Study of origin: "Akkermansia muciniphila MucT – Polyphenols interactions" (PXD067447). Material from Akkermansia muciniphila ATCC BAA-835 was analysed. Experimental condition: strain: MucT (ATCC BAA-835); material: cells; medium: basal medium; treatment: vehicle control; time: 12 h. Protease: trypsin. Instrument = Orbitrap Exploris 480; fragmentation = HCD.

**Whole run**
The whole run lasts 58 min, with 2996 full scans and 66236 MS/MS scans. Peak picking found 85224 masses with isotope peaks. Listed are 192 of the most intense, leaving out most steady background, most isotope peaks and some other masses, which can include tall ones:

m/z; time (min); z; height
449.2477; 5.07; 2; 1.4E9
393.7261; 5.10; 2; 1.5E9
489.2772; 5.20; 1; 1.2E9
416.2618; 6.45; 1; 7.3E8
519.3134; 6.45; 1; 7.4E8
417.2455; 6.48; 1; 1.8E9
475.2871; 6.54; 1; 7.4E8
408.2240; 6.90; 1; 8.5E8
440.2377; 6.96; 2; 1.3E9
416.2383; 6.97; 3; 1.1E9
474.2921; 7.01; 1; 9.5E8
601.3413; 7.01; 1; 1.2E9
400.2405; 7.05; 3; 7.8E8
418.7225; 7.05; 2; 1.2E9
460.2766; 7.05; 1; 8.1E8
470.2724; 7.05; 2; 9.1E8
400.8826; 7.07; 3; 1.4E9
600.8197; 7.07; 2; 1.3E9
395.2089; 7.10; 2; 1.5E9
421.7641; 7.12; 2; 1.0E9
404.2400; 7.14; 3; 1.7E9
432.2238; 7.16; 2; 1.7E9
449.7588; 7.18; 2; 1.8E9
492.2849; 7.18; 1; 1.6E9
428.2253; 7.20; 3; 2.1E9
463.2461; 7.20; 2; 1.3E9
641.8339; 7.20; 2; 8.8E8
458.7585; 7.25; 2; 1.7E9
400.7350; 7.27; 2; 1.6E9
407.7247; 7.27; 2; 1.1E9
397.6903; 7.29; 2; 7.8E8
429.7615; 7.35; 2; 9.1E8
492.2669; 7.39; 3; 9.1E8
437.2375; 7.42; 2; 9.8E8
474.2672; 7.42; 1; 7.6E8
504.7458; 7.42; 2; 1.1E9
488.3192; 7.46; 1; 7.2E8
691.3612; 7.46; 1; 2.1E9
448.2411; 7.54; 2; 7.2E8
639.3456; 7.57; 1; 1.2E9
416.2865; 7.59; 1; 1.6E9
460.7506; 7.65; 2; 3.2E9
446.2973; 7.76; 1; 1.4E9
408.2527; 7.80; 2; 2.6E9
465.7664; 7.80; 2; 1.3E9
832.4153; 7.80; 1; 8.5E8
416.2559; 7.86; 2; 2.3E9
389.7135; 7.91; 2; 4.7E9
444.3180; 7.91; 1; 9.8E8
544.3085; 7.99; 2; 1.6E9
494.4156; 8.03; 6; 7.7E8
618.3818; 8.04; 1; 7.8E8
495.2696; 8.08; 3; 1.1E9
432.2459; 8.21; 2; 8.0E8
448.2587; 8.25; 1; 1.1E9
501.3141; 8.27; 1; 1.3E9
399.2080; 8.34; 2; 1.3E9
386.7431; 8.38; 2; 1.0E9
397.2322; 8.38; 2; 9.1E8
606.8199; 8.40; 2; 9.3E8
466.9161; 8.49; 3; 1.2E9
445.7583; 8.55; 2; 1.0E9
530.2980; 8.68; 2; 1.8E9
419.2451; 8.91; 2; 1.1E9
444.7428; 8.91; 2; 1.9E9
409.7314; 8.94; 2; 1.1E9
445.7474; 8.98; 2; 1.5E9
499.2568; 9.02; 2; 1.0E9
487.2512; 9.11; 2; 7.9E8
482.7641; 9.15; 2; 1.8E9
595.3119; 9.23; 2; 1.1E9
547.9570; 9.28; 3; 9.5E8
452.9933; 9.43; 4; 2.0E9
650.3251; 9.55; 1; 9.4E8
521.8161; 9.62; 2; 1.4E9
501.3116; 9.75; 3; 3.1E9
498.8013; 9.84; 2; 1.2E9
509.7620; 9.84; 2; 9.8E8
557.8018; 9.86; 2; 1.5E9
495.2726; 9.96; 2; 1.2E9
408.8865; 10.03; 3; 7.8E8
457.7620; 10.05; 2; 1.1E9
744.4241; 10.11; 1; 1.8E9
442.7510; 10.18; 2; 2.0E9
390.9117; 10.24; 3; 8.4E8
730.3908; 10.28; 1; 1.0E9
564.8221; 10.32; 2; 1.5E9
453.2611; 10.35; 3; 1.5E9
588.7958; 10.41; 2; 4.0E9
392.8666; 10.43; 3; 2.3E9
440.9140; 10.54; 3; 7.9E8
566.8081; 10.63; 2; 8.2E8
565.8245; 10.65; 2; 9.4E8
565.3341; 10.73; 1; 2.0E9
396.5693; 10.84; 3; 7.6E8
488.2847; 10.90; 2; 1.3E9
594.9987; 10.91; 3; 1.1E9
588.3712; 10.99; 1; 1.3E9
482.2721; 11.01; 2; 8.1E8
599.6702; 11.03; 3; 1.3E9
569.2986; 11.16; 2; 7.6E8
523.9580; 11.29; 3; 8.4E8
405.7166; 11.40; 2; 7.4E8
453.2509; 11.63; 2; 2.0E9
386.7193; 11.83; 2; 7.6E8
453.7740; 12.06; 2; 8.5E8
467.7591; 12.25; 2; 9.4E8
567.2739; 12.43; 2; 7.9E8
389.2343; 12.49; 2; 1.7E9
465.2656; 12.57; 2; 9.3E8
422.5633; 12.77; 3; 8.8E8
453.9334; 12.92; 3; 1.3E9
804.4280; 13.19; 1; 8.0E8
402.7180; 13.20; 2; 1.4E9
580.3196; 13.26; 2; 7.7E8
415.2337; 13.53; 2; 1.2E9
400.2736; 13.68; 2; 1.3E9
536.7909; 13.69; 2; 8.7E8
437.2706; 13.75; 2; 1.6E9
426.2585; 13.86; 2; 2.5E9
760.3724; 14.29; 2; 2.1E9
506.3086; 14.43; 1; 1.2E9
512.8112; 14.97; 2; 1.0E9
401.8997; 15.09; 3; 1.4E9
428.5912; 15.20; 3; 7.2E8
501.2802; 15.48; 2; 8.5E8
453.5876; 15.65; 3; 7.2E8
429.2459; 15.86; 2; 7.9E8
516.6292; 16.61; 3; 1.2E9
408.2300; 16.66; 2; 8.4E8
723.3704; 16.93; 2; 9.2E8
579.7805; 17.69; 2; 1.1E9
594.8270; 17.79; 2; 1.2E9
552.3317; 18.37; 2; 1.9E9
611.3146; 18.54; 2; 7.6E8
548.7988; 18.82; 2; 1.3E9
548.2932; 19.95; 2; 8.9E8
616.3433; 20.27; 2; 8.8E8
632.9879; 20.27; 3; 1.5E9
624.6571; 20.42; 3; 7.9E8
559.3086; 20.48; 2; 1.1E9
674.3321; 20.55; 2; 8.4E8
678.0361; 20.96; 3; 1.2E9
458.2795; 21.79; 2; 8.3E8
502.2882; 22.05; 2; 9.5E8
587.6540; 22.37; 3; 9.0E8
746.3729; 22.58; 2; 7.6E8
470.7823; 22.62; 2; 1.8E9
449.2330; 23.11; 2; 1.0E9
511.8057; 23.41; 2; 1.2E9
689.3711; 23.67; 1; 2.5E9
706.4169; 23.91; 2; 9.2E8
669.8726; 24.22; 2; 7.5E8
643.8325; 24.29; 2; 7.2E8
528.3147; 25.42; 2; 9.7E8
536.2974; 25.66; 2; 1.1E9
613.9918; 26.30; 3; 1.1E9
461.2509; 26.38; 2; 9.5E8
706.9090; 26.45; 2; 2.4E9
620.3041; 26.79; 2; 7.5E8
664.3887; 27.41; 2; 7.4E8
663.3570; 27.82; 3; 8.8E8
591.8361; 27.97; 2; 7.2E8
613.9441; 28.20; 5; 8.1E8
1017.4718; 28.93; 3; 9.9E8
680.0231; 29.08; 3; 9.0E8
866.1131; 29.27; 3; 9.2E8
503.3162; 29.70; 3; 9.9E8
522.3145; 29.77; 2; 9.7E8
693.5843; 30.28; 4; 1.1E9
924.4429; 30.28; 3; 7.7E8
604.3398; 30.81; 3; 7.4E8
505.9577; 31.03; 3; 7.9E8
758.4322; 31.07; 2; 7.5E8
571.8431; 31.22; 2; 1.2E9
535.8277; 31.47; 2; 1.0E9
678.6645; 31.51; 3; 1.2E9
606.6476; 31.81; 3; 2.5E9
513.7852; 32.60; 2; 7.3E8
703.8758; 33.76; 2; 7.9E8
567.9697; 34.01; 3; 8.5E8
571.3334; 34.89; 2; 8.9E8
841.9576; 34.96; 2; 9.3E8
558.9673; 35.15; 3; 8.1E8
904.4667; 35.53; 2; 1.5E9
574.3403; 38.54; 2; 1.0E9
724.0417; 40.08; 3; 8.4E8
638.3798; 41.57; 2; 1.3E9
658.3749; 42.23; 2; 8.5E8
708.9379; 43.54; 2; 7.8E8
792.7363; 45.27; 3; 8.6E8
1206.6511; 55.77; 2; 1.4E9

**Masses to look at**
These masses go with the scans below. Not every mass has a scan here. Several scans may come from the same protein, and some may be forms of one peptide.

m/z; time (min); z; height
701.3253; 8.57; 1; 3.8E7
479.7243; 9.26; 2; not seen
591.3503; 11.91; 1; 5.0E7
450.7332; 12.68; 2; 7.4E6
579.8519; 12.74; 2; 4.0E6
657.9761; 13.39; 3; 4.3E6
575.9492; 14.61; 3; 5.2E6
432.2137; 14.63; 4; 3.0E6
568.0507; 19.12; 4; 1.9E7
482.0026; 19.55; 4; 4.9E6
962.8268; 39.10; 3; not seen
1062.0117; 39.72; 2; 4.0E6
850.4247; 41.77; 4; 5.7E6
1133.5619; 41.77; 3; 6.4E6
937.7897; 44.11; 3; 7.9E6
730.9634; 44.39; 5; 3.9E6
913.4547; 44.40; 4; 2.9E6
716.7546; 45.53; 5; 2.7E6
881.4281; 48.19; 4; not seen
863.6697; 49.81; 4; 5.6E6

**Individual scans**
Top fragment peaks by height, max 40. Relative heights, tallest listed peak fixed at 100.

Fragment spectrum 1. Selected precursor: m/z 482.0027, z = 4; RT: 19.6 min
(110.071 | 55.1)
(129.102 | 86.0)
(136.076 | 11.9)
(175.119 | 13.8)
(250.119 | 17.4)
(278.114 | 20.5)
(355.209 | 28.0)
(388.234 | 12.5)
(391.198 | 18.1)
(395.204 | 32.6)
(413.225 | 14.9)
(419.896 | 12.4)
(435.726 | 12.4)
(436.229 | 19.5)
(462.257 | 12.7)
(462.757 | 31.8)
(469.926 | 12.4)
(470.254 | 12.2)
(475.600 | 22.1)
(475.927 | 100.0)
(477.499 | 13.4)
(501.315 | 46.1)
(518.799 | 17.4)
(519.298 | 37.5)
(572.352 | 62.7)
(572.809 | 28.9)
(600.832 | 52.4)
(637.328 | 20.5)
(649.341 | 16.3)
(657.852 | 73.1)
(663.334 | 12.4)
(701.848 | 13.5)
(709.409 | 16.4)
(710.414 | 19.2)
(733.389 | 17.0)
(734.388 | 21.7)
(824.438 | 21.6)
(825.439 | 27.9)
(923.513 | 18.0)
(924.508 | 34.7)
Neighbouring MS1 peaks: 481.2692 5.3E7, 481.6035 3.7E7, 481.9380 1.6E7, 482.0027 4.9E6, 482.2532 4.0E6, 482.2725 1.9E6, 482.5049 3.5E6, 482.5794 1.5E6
Possible peptides:
- LIRFDREVDEEKYGR | very likely
What each peak is: immonium Y (136.08), y1+ (175.12), y6++ (391.20), y3+ (395.20), precursor-H2O++++ (477.50), b9++ (572.81), b10++ (637.33), b11++ (701.85)
Probable second peptide in the scan: KNYIVDHALNVR (3+, m/z 481.27): y4+ (501.32), y5+ (572.35), y6+ (709.41), b6+ (733.39), y7+ (824.44)

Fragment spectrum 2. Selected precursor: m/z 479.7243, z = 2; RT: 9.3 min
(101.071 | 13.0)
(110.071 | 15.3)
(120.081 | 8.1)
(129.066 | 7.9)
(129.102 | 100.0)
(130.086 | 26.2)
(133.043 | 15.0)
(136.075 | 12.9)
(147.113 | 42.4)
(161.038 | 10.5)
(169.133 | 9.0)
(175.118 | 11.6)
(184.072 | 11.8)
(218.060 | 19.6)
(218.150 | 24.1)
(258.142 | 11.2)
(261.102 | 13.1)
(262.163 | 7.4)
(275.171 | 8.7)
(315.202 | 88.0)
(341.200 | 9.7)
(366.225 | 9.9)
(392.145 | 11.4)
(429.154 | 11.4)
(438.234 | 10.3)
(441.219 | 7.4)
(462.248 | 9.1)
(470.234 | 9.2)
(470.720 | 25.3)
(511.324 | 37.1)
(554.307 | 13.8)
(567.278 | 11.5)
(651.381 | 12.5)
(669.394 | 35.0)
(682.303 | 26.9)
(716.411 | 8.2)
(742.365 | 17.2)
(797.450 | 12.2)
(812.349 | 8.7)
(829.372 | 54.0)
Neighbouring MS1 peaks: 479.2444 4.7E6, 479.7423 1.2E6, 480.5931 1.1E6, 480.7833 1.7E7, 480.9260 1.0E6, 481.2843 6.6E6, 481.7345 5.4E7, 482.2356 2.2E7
Possible peptides:
- DTGMIEHR | very likely
What each peak is: immonium H (110.07), y1+ (175.12), y3+ (441.22), precursor-H2O++ (470.72), y4+ (554.31), y6+ (742.37)
Probable second peptide in the scan: KFDEYQK (2+, m/z 479.24): y1+ (147.11), y2+ (275.17), y3+ (438.23), y4+ (567.28), y5+ (682.30), y6+ (829.37)

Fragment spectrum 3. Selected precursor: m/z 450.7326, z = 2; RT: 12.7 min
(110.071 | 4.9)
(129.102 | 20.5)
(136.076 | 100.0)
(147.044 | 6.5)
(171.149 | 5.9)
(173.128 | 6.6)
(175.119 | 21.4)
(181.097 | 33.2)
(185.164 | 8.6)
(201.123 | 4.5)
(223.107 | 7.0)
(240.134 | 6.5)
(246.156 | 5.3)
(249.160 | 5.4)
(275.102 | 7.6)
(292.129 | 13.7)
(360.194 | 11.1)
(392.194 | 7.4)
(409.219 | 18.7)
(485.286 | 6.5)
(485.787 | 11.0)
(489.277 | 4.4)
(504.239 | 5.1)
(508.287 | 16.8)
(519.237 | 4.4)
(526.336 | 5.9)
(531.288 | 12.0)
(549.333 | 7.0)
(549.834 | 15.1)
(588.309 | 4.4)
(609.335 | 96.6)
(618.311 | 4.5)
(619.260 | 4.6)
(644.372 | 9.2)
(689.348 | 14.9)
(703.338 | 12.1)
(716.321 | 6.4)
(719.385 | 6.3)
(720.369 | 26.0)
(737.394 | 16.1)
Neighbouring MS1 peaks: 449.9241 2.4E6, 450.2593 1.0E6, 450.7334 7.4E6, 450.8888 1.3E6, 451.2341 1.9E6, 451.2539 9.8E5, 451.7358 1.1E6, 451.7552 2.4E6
Possible peptides:
- YQTVYAR | near certain
What each peak is: immonium Y (136.08), internal TV-CO (173.13), y1+ (175.12), internal TV (201.12), y2+ (246.16), b2-NH3+ (275.10), b2+ (292.13), y6-H2O++ (360.19), y3-NH3+ (392.19), y3+ (409.22), y4+ (508.29), y5+ (609.34), y6-H2O+ (719.39), y6-NH3+ (720.37), y6+ (737.39)

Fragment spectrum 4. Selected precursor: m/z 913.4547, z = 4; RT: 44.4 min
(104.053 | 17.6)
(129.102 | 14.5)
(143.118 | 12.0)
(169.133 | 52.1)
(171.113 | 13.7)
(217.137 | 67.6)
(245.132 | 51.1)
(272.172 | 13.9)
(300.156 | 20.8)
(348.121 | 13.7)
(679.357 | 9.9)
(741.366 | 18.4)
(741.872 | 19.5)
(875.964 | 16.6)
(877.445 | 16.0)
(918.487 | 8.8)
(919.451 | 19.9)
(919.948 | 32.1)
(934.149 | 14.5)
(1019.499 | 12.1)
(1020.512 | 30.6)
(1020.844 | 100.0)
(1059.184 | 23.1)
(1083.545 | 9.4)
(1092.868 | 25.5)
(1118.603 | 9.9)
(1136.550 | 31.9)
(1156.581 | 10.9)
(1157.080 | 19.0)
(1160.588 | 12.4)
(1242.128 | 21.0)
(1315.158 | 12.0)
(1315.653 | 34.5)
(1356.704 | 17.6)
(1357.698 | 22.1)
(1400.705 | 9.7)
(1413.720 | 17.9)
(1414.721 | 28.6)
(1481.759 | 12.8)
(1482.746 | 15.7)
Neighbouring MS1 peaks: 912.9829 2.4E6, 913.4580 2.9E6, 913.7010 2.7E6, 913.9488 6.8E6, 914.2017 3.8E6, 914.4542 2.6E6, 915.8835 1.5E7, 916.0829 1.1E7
Possible peptides:
- LMMTDPYGIFGIFKAQPMQPEHAEWLAAC(+71.04)RK | long shot
What each peak is: immonium M (104.05), y1-H2O+ (129.10), a2+ (217.14), b2+ (245.13), internal MTD (348.12), y12++ (741.37), y12++ M+1 (741.87), y7+ (918.49), y15++ (919.45), y15++ M+1 (919.95), y26+++ (1020.51), y26+++ M+1 (1020.84), y19++ (1156.58), y19++ M+1 (1157.08), y22++ (1315.16), y22++ M+1 (1315.65), y12+ (1481.76)

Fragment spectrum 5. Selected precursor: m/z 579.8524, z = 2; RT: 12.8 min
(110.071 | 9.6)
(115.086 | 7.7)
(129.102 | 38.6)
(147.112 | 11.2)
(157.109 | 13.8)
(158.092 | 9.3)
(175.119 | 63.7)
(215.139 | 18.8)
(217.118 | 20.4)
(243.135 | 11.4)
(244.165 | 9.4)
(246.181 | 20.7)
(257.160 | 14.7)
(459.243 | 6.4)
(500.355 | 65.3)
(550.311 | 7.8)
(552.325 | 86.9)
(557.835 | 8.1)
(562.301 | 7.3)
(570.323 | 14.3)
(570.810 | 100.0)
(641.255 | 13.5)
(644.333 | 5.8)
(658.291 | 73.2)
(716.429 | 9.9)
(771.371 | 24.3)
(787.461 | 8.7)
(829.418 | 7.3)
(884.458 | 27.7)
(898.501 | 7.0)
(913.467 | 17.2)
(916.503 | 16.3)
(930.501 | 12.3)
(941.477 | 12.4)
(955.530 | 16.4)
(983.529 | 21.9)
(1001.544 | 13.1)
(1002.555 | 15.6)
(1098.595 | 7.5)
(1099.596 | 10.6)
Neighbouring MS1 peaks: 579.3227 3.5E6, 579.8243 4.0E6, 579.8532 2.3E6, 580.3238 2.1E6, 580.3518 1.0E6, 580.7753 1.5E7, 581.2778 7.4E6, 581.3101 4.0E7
Possible peptides:
- RVIAVGTTSVR | toss-up
What each peak is: y1-H2O+ (157.11), y1-NH3+ (158.09), y1+ (175.12), y2-NH3+ (257.16)
Probable second peptide in the scan: RASNNDLLVR (2+, m/z 579.32): y4+ (500.36), b6+ (658.29), b7+ (771.37), b8+ (884.46), y8+ (930.50), b9+ (983.53), y9+ (1001.54)

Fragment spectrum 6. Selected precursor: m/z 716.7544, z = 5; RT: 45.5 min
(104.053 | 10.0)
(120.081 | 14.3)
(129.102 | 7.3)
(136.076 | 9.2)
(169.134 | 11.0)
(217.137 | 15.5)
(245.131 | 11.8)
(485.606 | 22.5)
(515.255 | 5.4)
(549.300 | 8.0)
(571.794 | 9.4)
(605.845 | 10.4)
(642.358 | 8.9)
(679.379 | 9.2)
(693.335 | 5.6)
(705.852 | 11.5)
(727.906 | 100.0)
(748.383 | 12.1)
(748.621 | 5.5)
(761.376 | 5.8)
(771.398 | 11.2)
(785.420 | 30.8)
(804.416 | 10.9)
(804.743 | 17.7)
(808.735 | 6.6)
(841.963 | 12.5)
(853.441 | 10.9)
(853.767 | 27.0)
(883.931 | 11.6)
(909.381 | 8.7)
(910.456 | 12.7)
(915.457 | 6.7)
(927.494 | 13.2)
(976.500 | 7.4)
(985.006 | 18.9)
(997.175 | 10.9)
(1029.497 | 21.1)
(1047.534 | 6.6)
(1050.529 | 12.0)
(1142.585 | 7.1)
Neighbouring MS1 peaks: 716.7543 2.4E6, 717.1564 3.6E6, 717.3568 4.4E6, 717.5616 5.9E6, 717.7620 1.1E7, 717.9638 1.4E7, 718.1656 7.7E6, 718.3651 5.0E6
Possible peptides:
- LMMTDPYGIFGIFKAQPMQPEHAEWLAACRK | very likely
What each peak is: immonium M (104.05), immonium F (120.08), y1-H2O+ (129.10), immonium Y (136.08), a2+ (217.14), b2+ (245.13), y12++ (705.85), y13-NH3++ (761.38), y21+++ (804.42), y21+++ M+1 (804.74), y22+++ (853.44), y15++ (883.93), b8+ (909.38), y8+ (976.50), y9+ (1047.53)
Probable second peptide in the scan: DLRTGVESGNIQDVMDGNLDPFIEAMLRGHKR (5+, m/z 717.56): b6+ (642.36), b7+ (771.40), b9+ (915.46), b10+ (1029.50), b11+ (1142.59)

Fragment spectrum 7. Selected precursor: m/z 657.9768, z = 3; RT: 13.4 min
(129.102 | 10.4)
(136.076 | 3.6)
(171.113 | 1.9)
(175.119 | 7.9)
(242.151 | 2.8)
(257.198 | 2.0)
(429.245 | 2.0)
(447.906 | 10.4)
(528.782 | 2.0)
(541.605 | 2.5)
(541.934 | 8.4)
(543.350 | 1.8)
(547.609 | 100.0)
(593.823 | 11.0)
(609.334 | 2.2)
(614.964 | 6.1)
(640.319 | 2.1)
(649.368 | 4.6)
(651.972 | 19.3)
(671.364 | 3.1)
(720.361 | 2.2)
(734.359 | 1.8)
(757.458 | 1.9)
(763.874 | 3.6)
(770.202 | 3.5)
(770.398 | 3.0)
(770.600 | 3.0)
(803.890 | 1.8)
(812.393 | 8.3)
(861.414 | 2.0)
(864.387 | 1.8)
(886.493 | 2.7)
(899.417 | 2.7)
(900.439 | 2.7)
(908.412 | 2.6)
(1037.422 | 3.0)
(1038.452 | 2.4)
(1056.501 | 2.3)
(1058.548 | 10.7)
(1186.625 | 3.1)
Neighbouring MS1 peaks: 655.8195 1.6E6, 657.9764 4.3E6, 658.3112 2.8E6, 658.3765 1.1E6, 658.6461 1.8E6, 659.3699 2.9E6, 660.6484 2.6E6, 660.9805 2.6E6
Possible peptides:
- ESDPSDRERYQTVYAR | very likely
What each peak is: immonium Y (136.08), y1+ (175.12), y8++ (528.78), y13+++ (547.61), y5+ (609.33), y15+++ (614.96), precursor-H2O+++ (651.97), y10++ (671.36), y6-NH3+ (720.36), y12-NH3++ (763.87), y13-NH3++ (812.39), b15++ (899.42)

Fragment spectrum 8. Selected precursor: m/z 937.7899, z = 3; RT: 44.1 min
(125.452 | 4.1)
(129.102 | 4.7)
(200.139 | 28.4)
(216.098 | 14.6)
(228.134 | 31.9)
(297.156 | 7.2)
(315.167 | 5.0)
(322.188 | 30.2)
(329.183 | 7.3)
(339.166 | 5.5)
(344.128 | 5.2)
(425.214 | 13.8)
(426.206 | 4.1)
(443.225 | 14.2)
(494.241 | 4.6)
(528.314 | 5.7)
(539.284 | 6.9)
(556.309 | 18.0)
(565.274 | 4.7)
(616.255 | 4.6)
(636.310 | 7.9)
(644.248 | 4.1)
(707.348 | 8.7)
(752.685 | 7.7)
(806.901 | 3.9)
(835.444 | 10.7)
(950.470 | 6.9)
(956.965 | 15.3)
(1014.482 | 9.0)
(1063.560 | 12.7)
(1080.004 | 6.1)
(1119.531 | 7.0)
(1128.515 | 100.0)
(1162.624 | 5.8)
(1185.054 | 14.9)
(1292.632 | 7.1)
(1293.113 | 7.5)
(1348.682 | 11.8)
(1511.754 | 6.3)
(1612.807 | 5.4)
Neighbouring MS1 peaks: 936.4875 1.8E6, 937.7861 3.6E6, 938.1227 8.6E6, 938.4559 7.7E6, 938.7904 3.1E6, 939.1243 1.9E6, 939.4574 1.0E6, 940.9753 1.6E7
Possible peptides:
- NLSQLPMDGGWTYGEVLDKAAAGDFR | near certain
What each peak is: a2+ (200.14), internal SQ (216.10), b2+ (228.13), b3-H2O+ (297.16), b3+ (315.17), y2+ (322.19), internal LSQ (329.18), internal PMD (344.13), b4-H2O+ (425.21), b4+ (443.23), y4+ (494.24), a5+ (528.31), b5-NH3+ (539.28), b5+ (556.31), y5+ (565.27), y6+ (636.31), internal PMDGGW (644.25), y7+ (707.35), y15++ (806.90), y8+ (835.44), y9+ (950.47), y18++ (956.97), y19++ (1014.48), y10+ (1063.56), y20++ (1080.00), y21-H2O++ (1119.53), y21++ (1128.52), y11+ (1162.62), y22++ (1185.05), y13+ (1348.68), y14+ (1511.75), y15+ (1612.81)

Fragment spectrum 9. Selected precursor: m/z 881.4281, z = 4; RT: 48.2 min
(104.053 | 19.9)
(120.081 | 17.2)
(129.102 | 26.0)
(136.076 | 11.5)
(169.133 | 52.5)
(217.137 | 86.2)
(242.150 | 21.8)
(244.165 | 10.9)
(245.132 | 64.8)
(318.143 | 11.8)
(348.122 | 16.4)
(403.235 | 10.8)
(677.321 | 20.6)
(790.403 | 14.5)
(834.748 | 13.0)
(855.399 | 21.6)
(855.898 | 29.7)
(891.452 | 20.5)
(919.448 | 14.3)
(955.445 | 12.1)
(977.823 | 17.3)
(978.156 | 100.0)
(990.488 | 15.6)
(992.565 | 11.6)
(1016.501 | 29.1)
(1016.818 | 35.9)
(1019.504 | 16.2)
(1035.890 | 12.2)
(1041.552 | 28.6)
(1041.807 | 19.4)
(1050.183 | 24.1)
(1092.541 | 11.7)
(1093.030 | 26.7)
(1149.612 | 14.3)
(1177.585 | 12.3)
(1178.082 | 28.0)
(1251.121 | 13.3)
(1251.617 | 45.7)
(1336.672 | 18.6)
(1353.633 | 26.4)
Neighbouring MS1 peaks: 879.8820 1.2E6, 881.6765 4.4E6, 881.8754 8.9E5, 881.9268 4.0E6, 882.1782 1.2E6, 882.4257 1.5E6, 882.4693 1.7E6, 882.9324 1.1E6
Possible peptides:
- LMMTDPYGIFGIFKAQPMQPEHAEWLAAC(+71.04)R | long shot
What each peak is: immonium M (104.05), immonium F (120.08), immonium Y (136.08), a2+ (217.14), b2+ (245.13), internal PYG (318.14), internal MTD (348.12), y11++ (677.32), y6+ (790.40), y14++ (855.40), y14++ M+1 (855.90), y7+ (919.45), y25+++ (977.82), y8+ (990.49), y18++ (1092.54), y20++ (1177.59), y20++ M+1 (1178.08), y21++ (1251.12), y11+ (1353.63)

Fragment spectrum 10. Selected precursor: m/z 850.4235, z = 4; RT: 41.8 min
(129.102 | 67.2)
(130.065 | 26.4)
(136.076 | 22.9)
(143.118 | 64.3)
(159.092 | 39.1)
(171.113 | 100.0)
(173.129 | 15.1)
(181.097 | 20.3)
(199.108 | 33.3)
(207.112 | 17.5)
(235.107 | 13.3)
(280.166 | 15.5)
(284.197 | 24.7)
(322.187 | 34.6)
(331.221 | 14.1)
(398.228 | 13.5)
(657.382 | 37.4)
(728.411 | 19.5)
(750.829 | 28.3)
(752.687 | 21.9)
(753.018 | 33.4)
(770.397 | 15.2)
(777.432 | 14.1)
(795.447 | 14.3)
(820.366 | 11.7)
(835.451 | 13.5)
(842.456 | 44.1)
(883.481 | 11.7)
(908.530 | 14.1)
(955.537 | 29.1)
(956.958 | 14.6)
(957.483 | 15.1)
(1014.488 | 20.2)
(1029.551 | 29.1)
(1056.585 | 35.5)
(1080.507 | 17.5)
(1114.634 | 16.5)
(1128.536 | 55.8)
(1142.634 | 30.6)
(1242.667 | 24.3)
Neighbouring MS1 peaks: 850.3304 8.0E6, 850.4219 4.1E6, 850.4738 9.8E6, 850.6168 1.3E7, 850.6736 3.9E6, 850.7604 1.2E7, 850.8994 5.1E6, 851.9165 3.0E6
Possible peptides:
- YAPVRNLSQLPMDGGWTYGEVLDKAAAGDFR at M+1 | toss-up
What each peak is: immonium Y (136.08), immonium W (159.09), a2+ (207.11), b2+ (235.11), y2+ (322.19), y21+++ (752.69), y21+++ M+1 (753.02), y8+ (835.45), b8-H2O+ (883.48), y18++ (956.96), y19++ (1014.49), b9+ (1029.55), a10+ (1114.63), y21++ (1128.54), b10+ (1142.63)

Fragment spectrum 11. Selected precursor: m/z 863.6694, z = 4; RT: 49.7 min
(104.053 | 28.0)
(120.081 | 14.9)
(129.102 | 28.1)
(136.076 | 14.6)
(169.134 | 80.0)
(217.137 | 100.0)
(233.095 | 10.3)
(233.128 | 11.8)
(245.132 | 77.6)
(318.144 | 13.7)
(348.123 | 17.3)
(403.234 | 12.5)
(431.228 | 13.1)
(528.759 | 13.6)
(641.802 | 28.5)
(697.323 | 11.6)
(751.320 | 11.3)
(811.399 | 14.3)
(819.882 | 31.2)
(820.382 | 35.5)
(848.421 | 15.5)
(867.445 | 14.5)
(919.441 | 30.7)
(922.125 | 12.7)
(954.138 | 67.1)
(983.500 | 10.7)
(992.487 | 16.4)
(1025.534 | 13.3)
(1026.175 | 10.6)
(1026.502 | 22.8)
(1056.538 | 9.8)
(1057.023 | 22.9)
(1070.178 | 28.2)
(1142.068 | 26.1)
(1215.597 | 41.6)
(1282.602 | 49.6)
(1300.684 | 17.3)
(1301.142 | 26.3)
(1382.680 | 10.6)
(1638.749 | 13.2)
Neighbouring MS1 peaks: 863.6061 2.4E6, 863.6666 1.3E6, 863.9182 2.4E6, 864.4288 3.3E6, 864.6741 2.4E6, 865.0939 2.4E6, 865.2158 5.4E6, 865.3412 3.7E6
Against scan 6, this peptide measures about 128.09 Da lighter. Shared peaks include that scan's b2+. Shifted by that mass, divided by the ion's charge: that scan's y8+ to 848.42 (y7+ here), y9+ to 919.44 (y8+ here), y12++ to 641.80 (y11++ here), y15++ to 819.88 (y14++ here).
Possible peptides:
- LMMTDPYGIFGIFKAQPMQPEHAEWLAACR | very likely
What each peak is: immonium M (104.05), immonium F (120.08), immonium Y (136.08), a2+ (217.14), internal MT (233.10), b2+ (245.13), internal PYG (318.14), internal MTD (348.12), internal PYGI (431.23), y9++ (528.76), y11++ (641.80), y12-NH3++ (697.32), y14++ (819.88), y14++ M+1 (820.38), y7+ (848.42), y23+++ (867.45), y8+ (919.44), y25+++ (954.14), y26+++ (992.49), y27+++ (1026.18), y27+++ M+1 (1026.50), y18++ (1057.02), y20++ (1142.07), y21++ (1215.60), y11+ (1282.60), y14+ (1638.75)

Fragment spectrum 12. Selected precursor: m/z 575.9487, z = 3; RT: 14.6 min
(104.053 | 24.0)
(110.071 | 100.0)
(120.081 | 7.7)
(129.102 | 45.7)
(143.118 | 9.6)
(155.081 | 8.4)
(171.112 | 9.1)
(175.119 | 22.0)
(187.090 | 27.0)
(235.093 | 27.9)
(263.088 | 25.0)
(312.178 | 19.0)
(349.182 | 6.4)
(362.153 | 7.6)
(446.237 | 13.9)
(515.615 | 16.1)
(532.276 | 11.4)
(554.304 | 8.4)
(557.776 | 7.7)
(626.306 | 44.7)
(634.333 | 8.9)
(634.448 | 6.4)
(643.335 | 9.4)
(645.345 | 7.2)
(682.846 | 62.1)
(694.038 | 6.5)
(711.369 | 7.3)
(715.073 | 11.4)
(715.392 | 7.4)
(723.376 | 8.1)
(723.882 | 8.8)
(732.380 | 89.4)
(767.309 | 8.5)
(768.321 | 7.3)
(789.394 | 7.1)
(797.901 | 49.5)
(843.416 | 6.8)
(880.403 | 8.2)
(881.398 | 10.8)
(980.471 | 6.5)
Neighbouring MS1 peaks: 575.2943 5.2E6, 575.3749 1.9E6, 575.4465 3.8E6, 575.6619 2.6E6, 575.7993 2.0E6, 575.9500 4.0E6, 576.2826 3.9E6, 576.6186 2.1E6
Possible peptides:
- MMVIHRDTGMIEHR | near certain
What each peak is: immonium M (104.05), immonium H (110.07), y1+ (175.12), a2+ (235.09), b2+ (263.09), y2+ (312.18), b3+ (362.15), y4+ (554.30), y9++ (557.78), y10++ (626.31), y11++ (682.85), y12-H2O++ (723.38), y12-H2O++ M+1 (723.88), y12++ (732.38), y13-NH3++ (789.39), y13++ (797.90), y7+ (843.42)

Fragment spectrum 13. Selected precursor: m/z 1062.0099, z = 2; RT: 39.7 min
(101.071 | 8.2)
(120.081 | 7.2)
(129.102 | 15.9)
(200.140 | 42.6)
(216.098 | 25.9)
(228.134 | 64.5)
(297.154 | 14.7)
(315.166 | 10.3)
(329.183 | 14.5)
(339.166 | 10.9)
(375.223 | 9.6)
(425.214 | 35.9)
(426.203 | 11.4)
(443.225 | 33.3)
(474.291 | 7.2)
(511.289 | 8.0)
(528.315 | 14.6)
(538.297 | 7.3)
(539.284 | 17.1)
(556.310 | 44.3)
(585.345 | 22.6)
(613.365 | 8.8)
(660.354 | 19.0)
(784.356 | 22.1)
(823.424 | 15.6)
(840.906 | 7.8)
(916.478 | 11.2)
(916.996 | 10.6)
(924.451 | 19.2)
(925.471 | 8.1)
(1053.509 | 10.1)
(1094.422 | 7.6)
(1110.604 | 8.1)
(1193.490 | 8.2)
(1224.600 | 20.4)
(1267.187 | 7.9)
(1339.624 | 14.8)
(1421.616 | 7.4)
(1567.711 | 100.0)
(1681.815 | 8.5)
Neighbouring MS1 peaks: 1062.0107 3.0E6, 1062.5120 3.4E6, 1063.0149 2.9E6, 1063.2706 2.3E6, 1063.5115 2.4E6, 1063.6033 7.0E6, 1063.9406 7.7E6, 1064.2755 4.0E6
Relative to scan 8, the neutral mass is about 688.34 Da lighter. The peaks in common include scan 8's b2+, b3+, b4+ and b5+. Shifted by that mass: scan 8's y10+ to 375.22 (y3+ here), y11+ to 474.29 (y4+ here), y13+ to 660.35 (y6+ here), y14+ to 823.42 (y7+ here), y15+ to 924.45 (y8+ here).
Possible peptides:
- NLSQLPMDGGWTYGEVLDK | near certain
What each peak is: immonium Q (101.07), y1-H2O+ (129.10), a2+ (200.14), internal SQ (216.10), b2+ (228.13), b3-H2O+ (297.15), b3+ (315.17), internal LSQ (329.18), y3+ (375.22), b4-H2O+ (425.21), b4-NH3+ (426.20), b4+ (443.23), y4+ (474.29), a5+ (528.32), b5-H2O+ (538.30), b5-NH3+ (539.28), b5+ (556.31), y6+ (660.35), y14++ (784.36), y7+ (823.42), y15++ (840.91), y8+ (924.45), precursor-NH3++ (1053.51), y11+ (1224.60), y12+ (1339.62), y14+ (1567.71)

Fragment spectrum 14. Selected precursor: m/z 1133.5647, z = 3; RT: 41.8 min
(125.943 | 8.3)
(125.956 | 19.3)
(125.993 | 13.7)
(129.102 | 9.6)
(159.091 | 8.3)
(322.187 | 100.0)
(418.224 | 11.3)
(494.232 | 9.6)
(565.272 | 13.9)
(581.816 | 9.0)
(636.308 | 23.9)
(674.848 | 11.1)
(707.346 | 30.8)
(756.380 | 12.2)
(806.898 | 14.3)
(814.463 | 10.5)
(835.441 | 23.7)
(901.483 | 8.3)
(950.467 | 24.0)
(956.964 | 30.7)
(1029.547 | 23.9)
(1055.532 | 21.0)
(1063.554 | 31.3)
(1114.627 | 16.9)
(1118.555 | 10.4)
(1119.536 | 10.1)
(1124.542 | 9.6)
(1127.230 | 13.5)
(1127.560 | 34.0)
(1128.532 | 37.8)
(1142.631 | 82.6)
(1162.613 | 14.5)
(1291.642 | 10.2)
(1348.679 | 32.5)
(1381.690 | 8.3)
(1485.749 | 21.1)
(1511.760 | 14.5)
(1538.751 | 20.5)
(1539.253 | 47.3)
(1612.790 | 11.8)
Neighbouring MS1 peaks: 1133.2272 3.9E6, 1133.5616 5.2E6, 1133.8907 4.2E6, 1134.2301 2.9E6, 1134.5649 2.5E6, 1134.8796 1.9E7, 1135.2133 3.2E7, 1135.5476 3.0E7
Possible peptides:
- YAPVRNLSQLPMDGGWTYGEVLDKAAAGDFR at M+1 | near certain
What each peak is: immonium W (159.09), y2+ (322.19), y8++ (418.22), y4+ (494.23), y5+ (565.27), y11++ (581.82), y6+ (636.31), y13++ (674.85), y7+ (707.35), y14++ (756.38), y15++ (806.90), b7+ (814.46), y8+ (835.44), b8+ (901.48), y9+ (950.47), y18++ (956.96), b9+ (1029.55), y10+ (1063.55), a10+ (1114.63), y21-H2O++ (1119.54), precursor-H2O+++ (1127.23), precursor-NH3+++ (1127.56), y21++ (1128.53), b10+ (1142.63), y11+ (1162.61), y12+ (1291.64), y13+ (1348.68), b25++ (1381.69), b13+ (1485.75), y14+ (1511.76), b29++ (1538.75), b29++ M+1 (1539.25), y15+ (1612.79)

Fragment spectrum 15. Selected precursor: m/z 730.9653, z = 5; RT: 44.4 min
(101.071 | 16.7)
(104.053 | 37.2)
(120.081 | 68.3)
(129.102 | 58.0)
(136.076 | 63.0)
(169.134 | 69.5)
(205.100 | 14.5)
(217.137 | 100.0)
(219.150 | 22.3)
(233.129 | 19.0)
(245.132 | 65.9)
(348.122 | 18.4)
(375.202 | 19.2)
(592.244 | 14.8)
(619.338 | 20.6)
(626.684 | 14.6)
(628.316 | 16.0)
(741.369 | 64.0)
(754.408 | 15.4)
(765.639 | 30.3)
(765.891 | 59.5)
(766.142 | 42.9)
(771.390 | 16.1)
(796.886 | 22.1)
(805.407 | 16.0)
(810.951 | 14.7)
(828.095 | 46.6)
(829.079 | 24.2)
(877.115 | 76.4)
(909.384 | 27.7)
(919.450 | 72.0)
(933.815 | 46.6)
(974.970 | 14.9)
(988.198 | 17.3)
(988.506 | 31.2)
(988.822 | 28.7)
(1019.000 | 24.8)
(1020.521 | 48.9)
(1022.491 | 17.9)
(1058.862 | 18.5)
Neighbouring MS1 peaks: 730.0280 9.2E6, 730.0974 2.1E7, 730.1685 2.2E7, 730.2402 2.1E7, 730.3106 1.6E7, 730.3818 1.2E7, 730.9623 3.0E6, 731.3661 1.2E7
Possible peptides:
- LMMTDPYGIFGIFKAQPMQPEHAEWLAAC(+71.04)RK | long shot
What each peak is: immonium Q (101.07), immonium M (104.05), immonium F (120.08), y1-H2O+ (129.10), immonium Y (136.08), internal FG (205.10), a2+ (217.14), b2+ (245.13), internal MTD (348.12), internal GIFG (375.20), b5+ (592.24), y5+ (619.34), y10++ (628.32), y12++ (741.37), y19+++ (771.39), y13-NH3++ (796.89), y13++ (805.41), y21+++ (828.10), y22+++ (877.12), b8+ (909.38), y15++ (919.45), y24+++ (933.82), y16-NH3++ (974.97), y17++ (1019.00), y26+++ (1020.52), b28+++ (1058.86)

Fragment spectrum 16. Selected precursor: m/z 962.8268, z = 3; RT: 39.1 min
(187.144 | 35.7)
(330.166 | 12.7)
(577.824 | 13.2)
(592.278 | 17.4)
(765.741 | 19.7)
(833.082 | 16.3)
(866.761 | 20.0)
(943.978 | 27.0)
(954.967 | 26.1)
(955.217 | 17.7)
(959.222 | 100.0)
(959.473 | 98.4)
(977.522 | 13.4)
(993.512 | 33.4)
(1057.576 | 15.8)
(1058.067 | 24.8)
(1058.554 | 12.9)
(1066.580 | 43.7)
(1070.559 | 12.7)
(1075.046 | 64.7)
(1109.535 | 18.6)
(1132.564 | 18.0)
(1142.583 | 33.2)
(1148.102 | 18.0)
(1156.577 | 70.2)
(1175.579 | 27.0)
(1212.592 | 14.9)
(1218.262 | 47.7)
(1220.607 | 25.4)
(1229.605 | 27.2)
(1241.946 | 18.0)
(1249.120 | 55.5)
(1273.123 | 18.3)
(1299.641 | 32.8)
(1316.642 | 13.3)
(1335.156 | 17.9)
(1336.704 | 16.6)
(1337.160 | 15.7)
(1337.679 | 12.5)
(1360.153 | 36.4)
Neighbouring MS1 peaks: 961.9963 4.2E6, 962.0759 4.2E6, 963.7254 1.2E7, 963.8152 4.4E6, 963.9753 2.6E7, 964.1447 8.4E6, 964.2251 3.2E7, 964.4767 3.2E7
Possible peptides:
- TIDFDYPLPEELIADRPLPDRSASR | toss-up
What each peak is: a2+ (187.14), b3+ (330.17), y10++ (577.82), b17++ (993.51), y19-H2O++ (1057.58), y19-NH3++ (1058.07), y19++ (1066.58), y20++ (1148.10)

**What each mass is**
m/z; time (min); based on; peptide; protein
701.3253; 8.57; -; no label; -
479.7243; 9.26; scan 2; DTGMIEHR; queA
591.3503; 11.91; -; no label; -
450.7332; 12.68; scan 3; YQTVYAR; queA
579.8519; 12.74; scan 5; RVIAVGTTSVR (uncertain); queA, if the peptide is right
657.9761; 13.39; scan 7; ESDPSDRERYQTVYAR; queA
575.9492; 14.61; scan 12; MMVIHRDTGMIEHR; queA
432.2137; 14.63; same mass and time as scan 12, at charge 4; MMVIHRDTGMIEHR; queA
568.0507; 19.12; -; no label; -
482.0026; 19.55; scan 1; LIRFDREVDEEKYGR; queA
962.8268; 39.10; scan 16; TIDFDYPLPEELIADRPLPDRSASR (uncertain); queA, if the peptide is right
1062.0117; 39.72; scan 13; NLSQLPMDGGWTYGEVLDK; Sel1 domain protein repeat-containing protein (B2UPU2)
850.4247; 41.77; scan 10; YAPVRNLSQLPMDGGWTYGEVLDKAAAGDFR at M+1 (uncertain); Sel1 domain protein repeat-containing protein (B2UPU2), if the peptide is right
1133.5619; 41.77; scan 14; YAPVRNLSQLPMDGGWTYGEVLDKAAAGDFR at M+1; Sel1 domain protein repeat-containing protein (B2UPU2)
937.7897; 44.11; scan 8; NLSQLPMDGGWTYGEVLDKAAAGDFR; Sel1 domain protein repeat-containing protein (B2UPU2)
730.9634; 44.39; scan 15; LMMTDPYGIFGIFKAQPMQPEHAEWLAAC(+71.04)RK (only a guess); Sel1 domain protein repeat-containing protein (B2UPU2), if the peptide is right
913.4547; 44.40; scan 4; LMMTDPYGIFGIFKAQPMQPEHAEWLAAC(+71.04)RK (only a guess); Sel1 domain protein repeat-containing protein (B2UPU2), if the peptide is right
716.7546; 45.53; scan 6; LMMTDPYGIFGIFKAQPMQPEHAEWLAACRK; Sel1 domain protein repeat-containing protein (B2UPU2)
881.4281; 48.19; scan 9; LMMTDPYGIFGIFKAQPMQPEHAEWLAAC(+71.04)R (only a guess); Sel1 domain protein repeat-containing protein (B2UPU2), if the peptide is right
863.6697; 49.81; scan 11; LMMTDPYGIFGIFKAQPMQPEHAEWLAACR; Sel1 domain protein repeat-containing protein (B2UPU2)

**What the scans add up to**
- Scans 1, 2, 3, 7 and 12: 5 peptides of S-adenosylmethionine:tRNA ribosyltransferase-isomerase (queA, B2UQ15). These scans cover residues 32-45, 127-141 and 151-166 of its 329 residues. Scans 5 and 16 may belong here too.
- Scans 6, 8, 11, 13 and 14: 5 peptides of Sel1 domain protein repeat-containing protein (Amuc_2163, B2UPU2). These scans cover residues 35-65 and 111-141 of its 920 residues. Scans 4, 9, 10 and 15 may belong here too.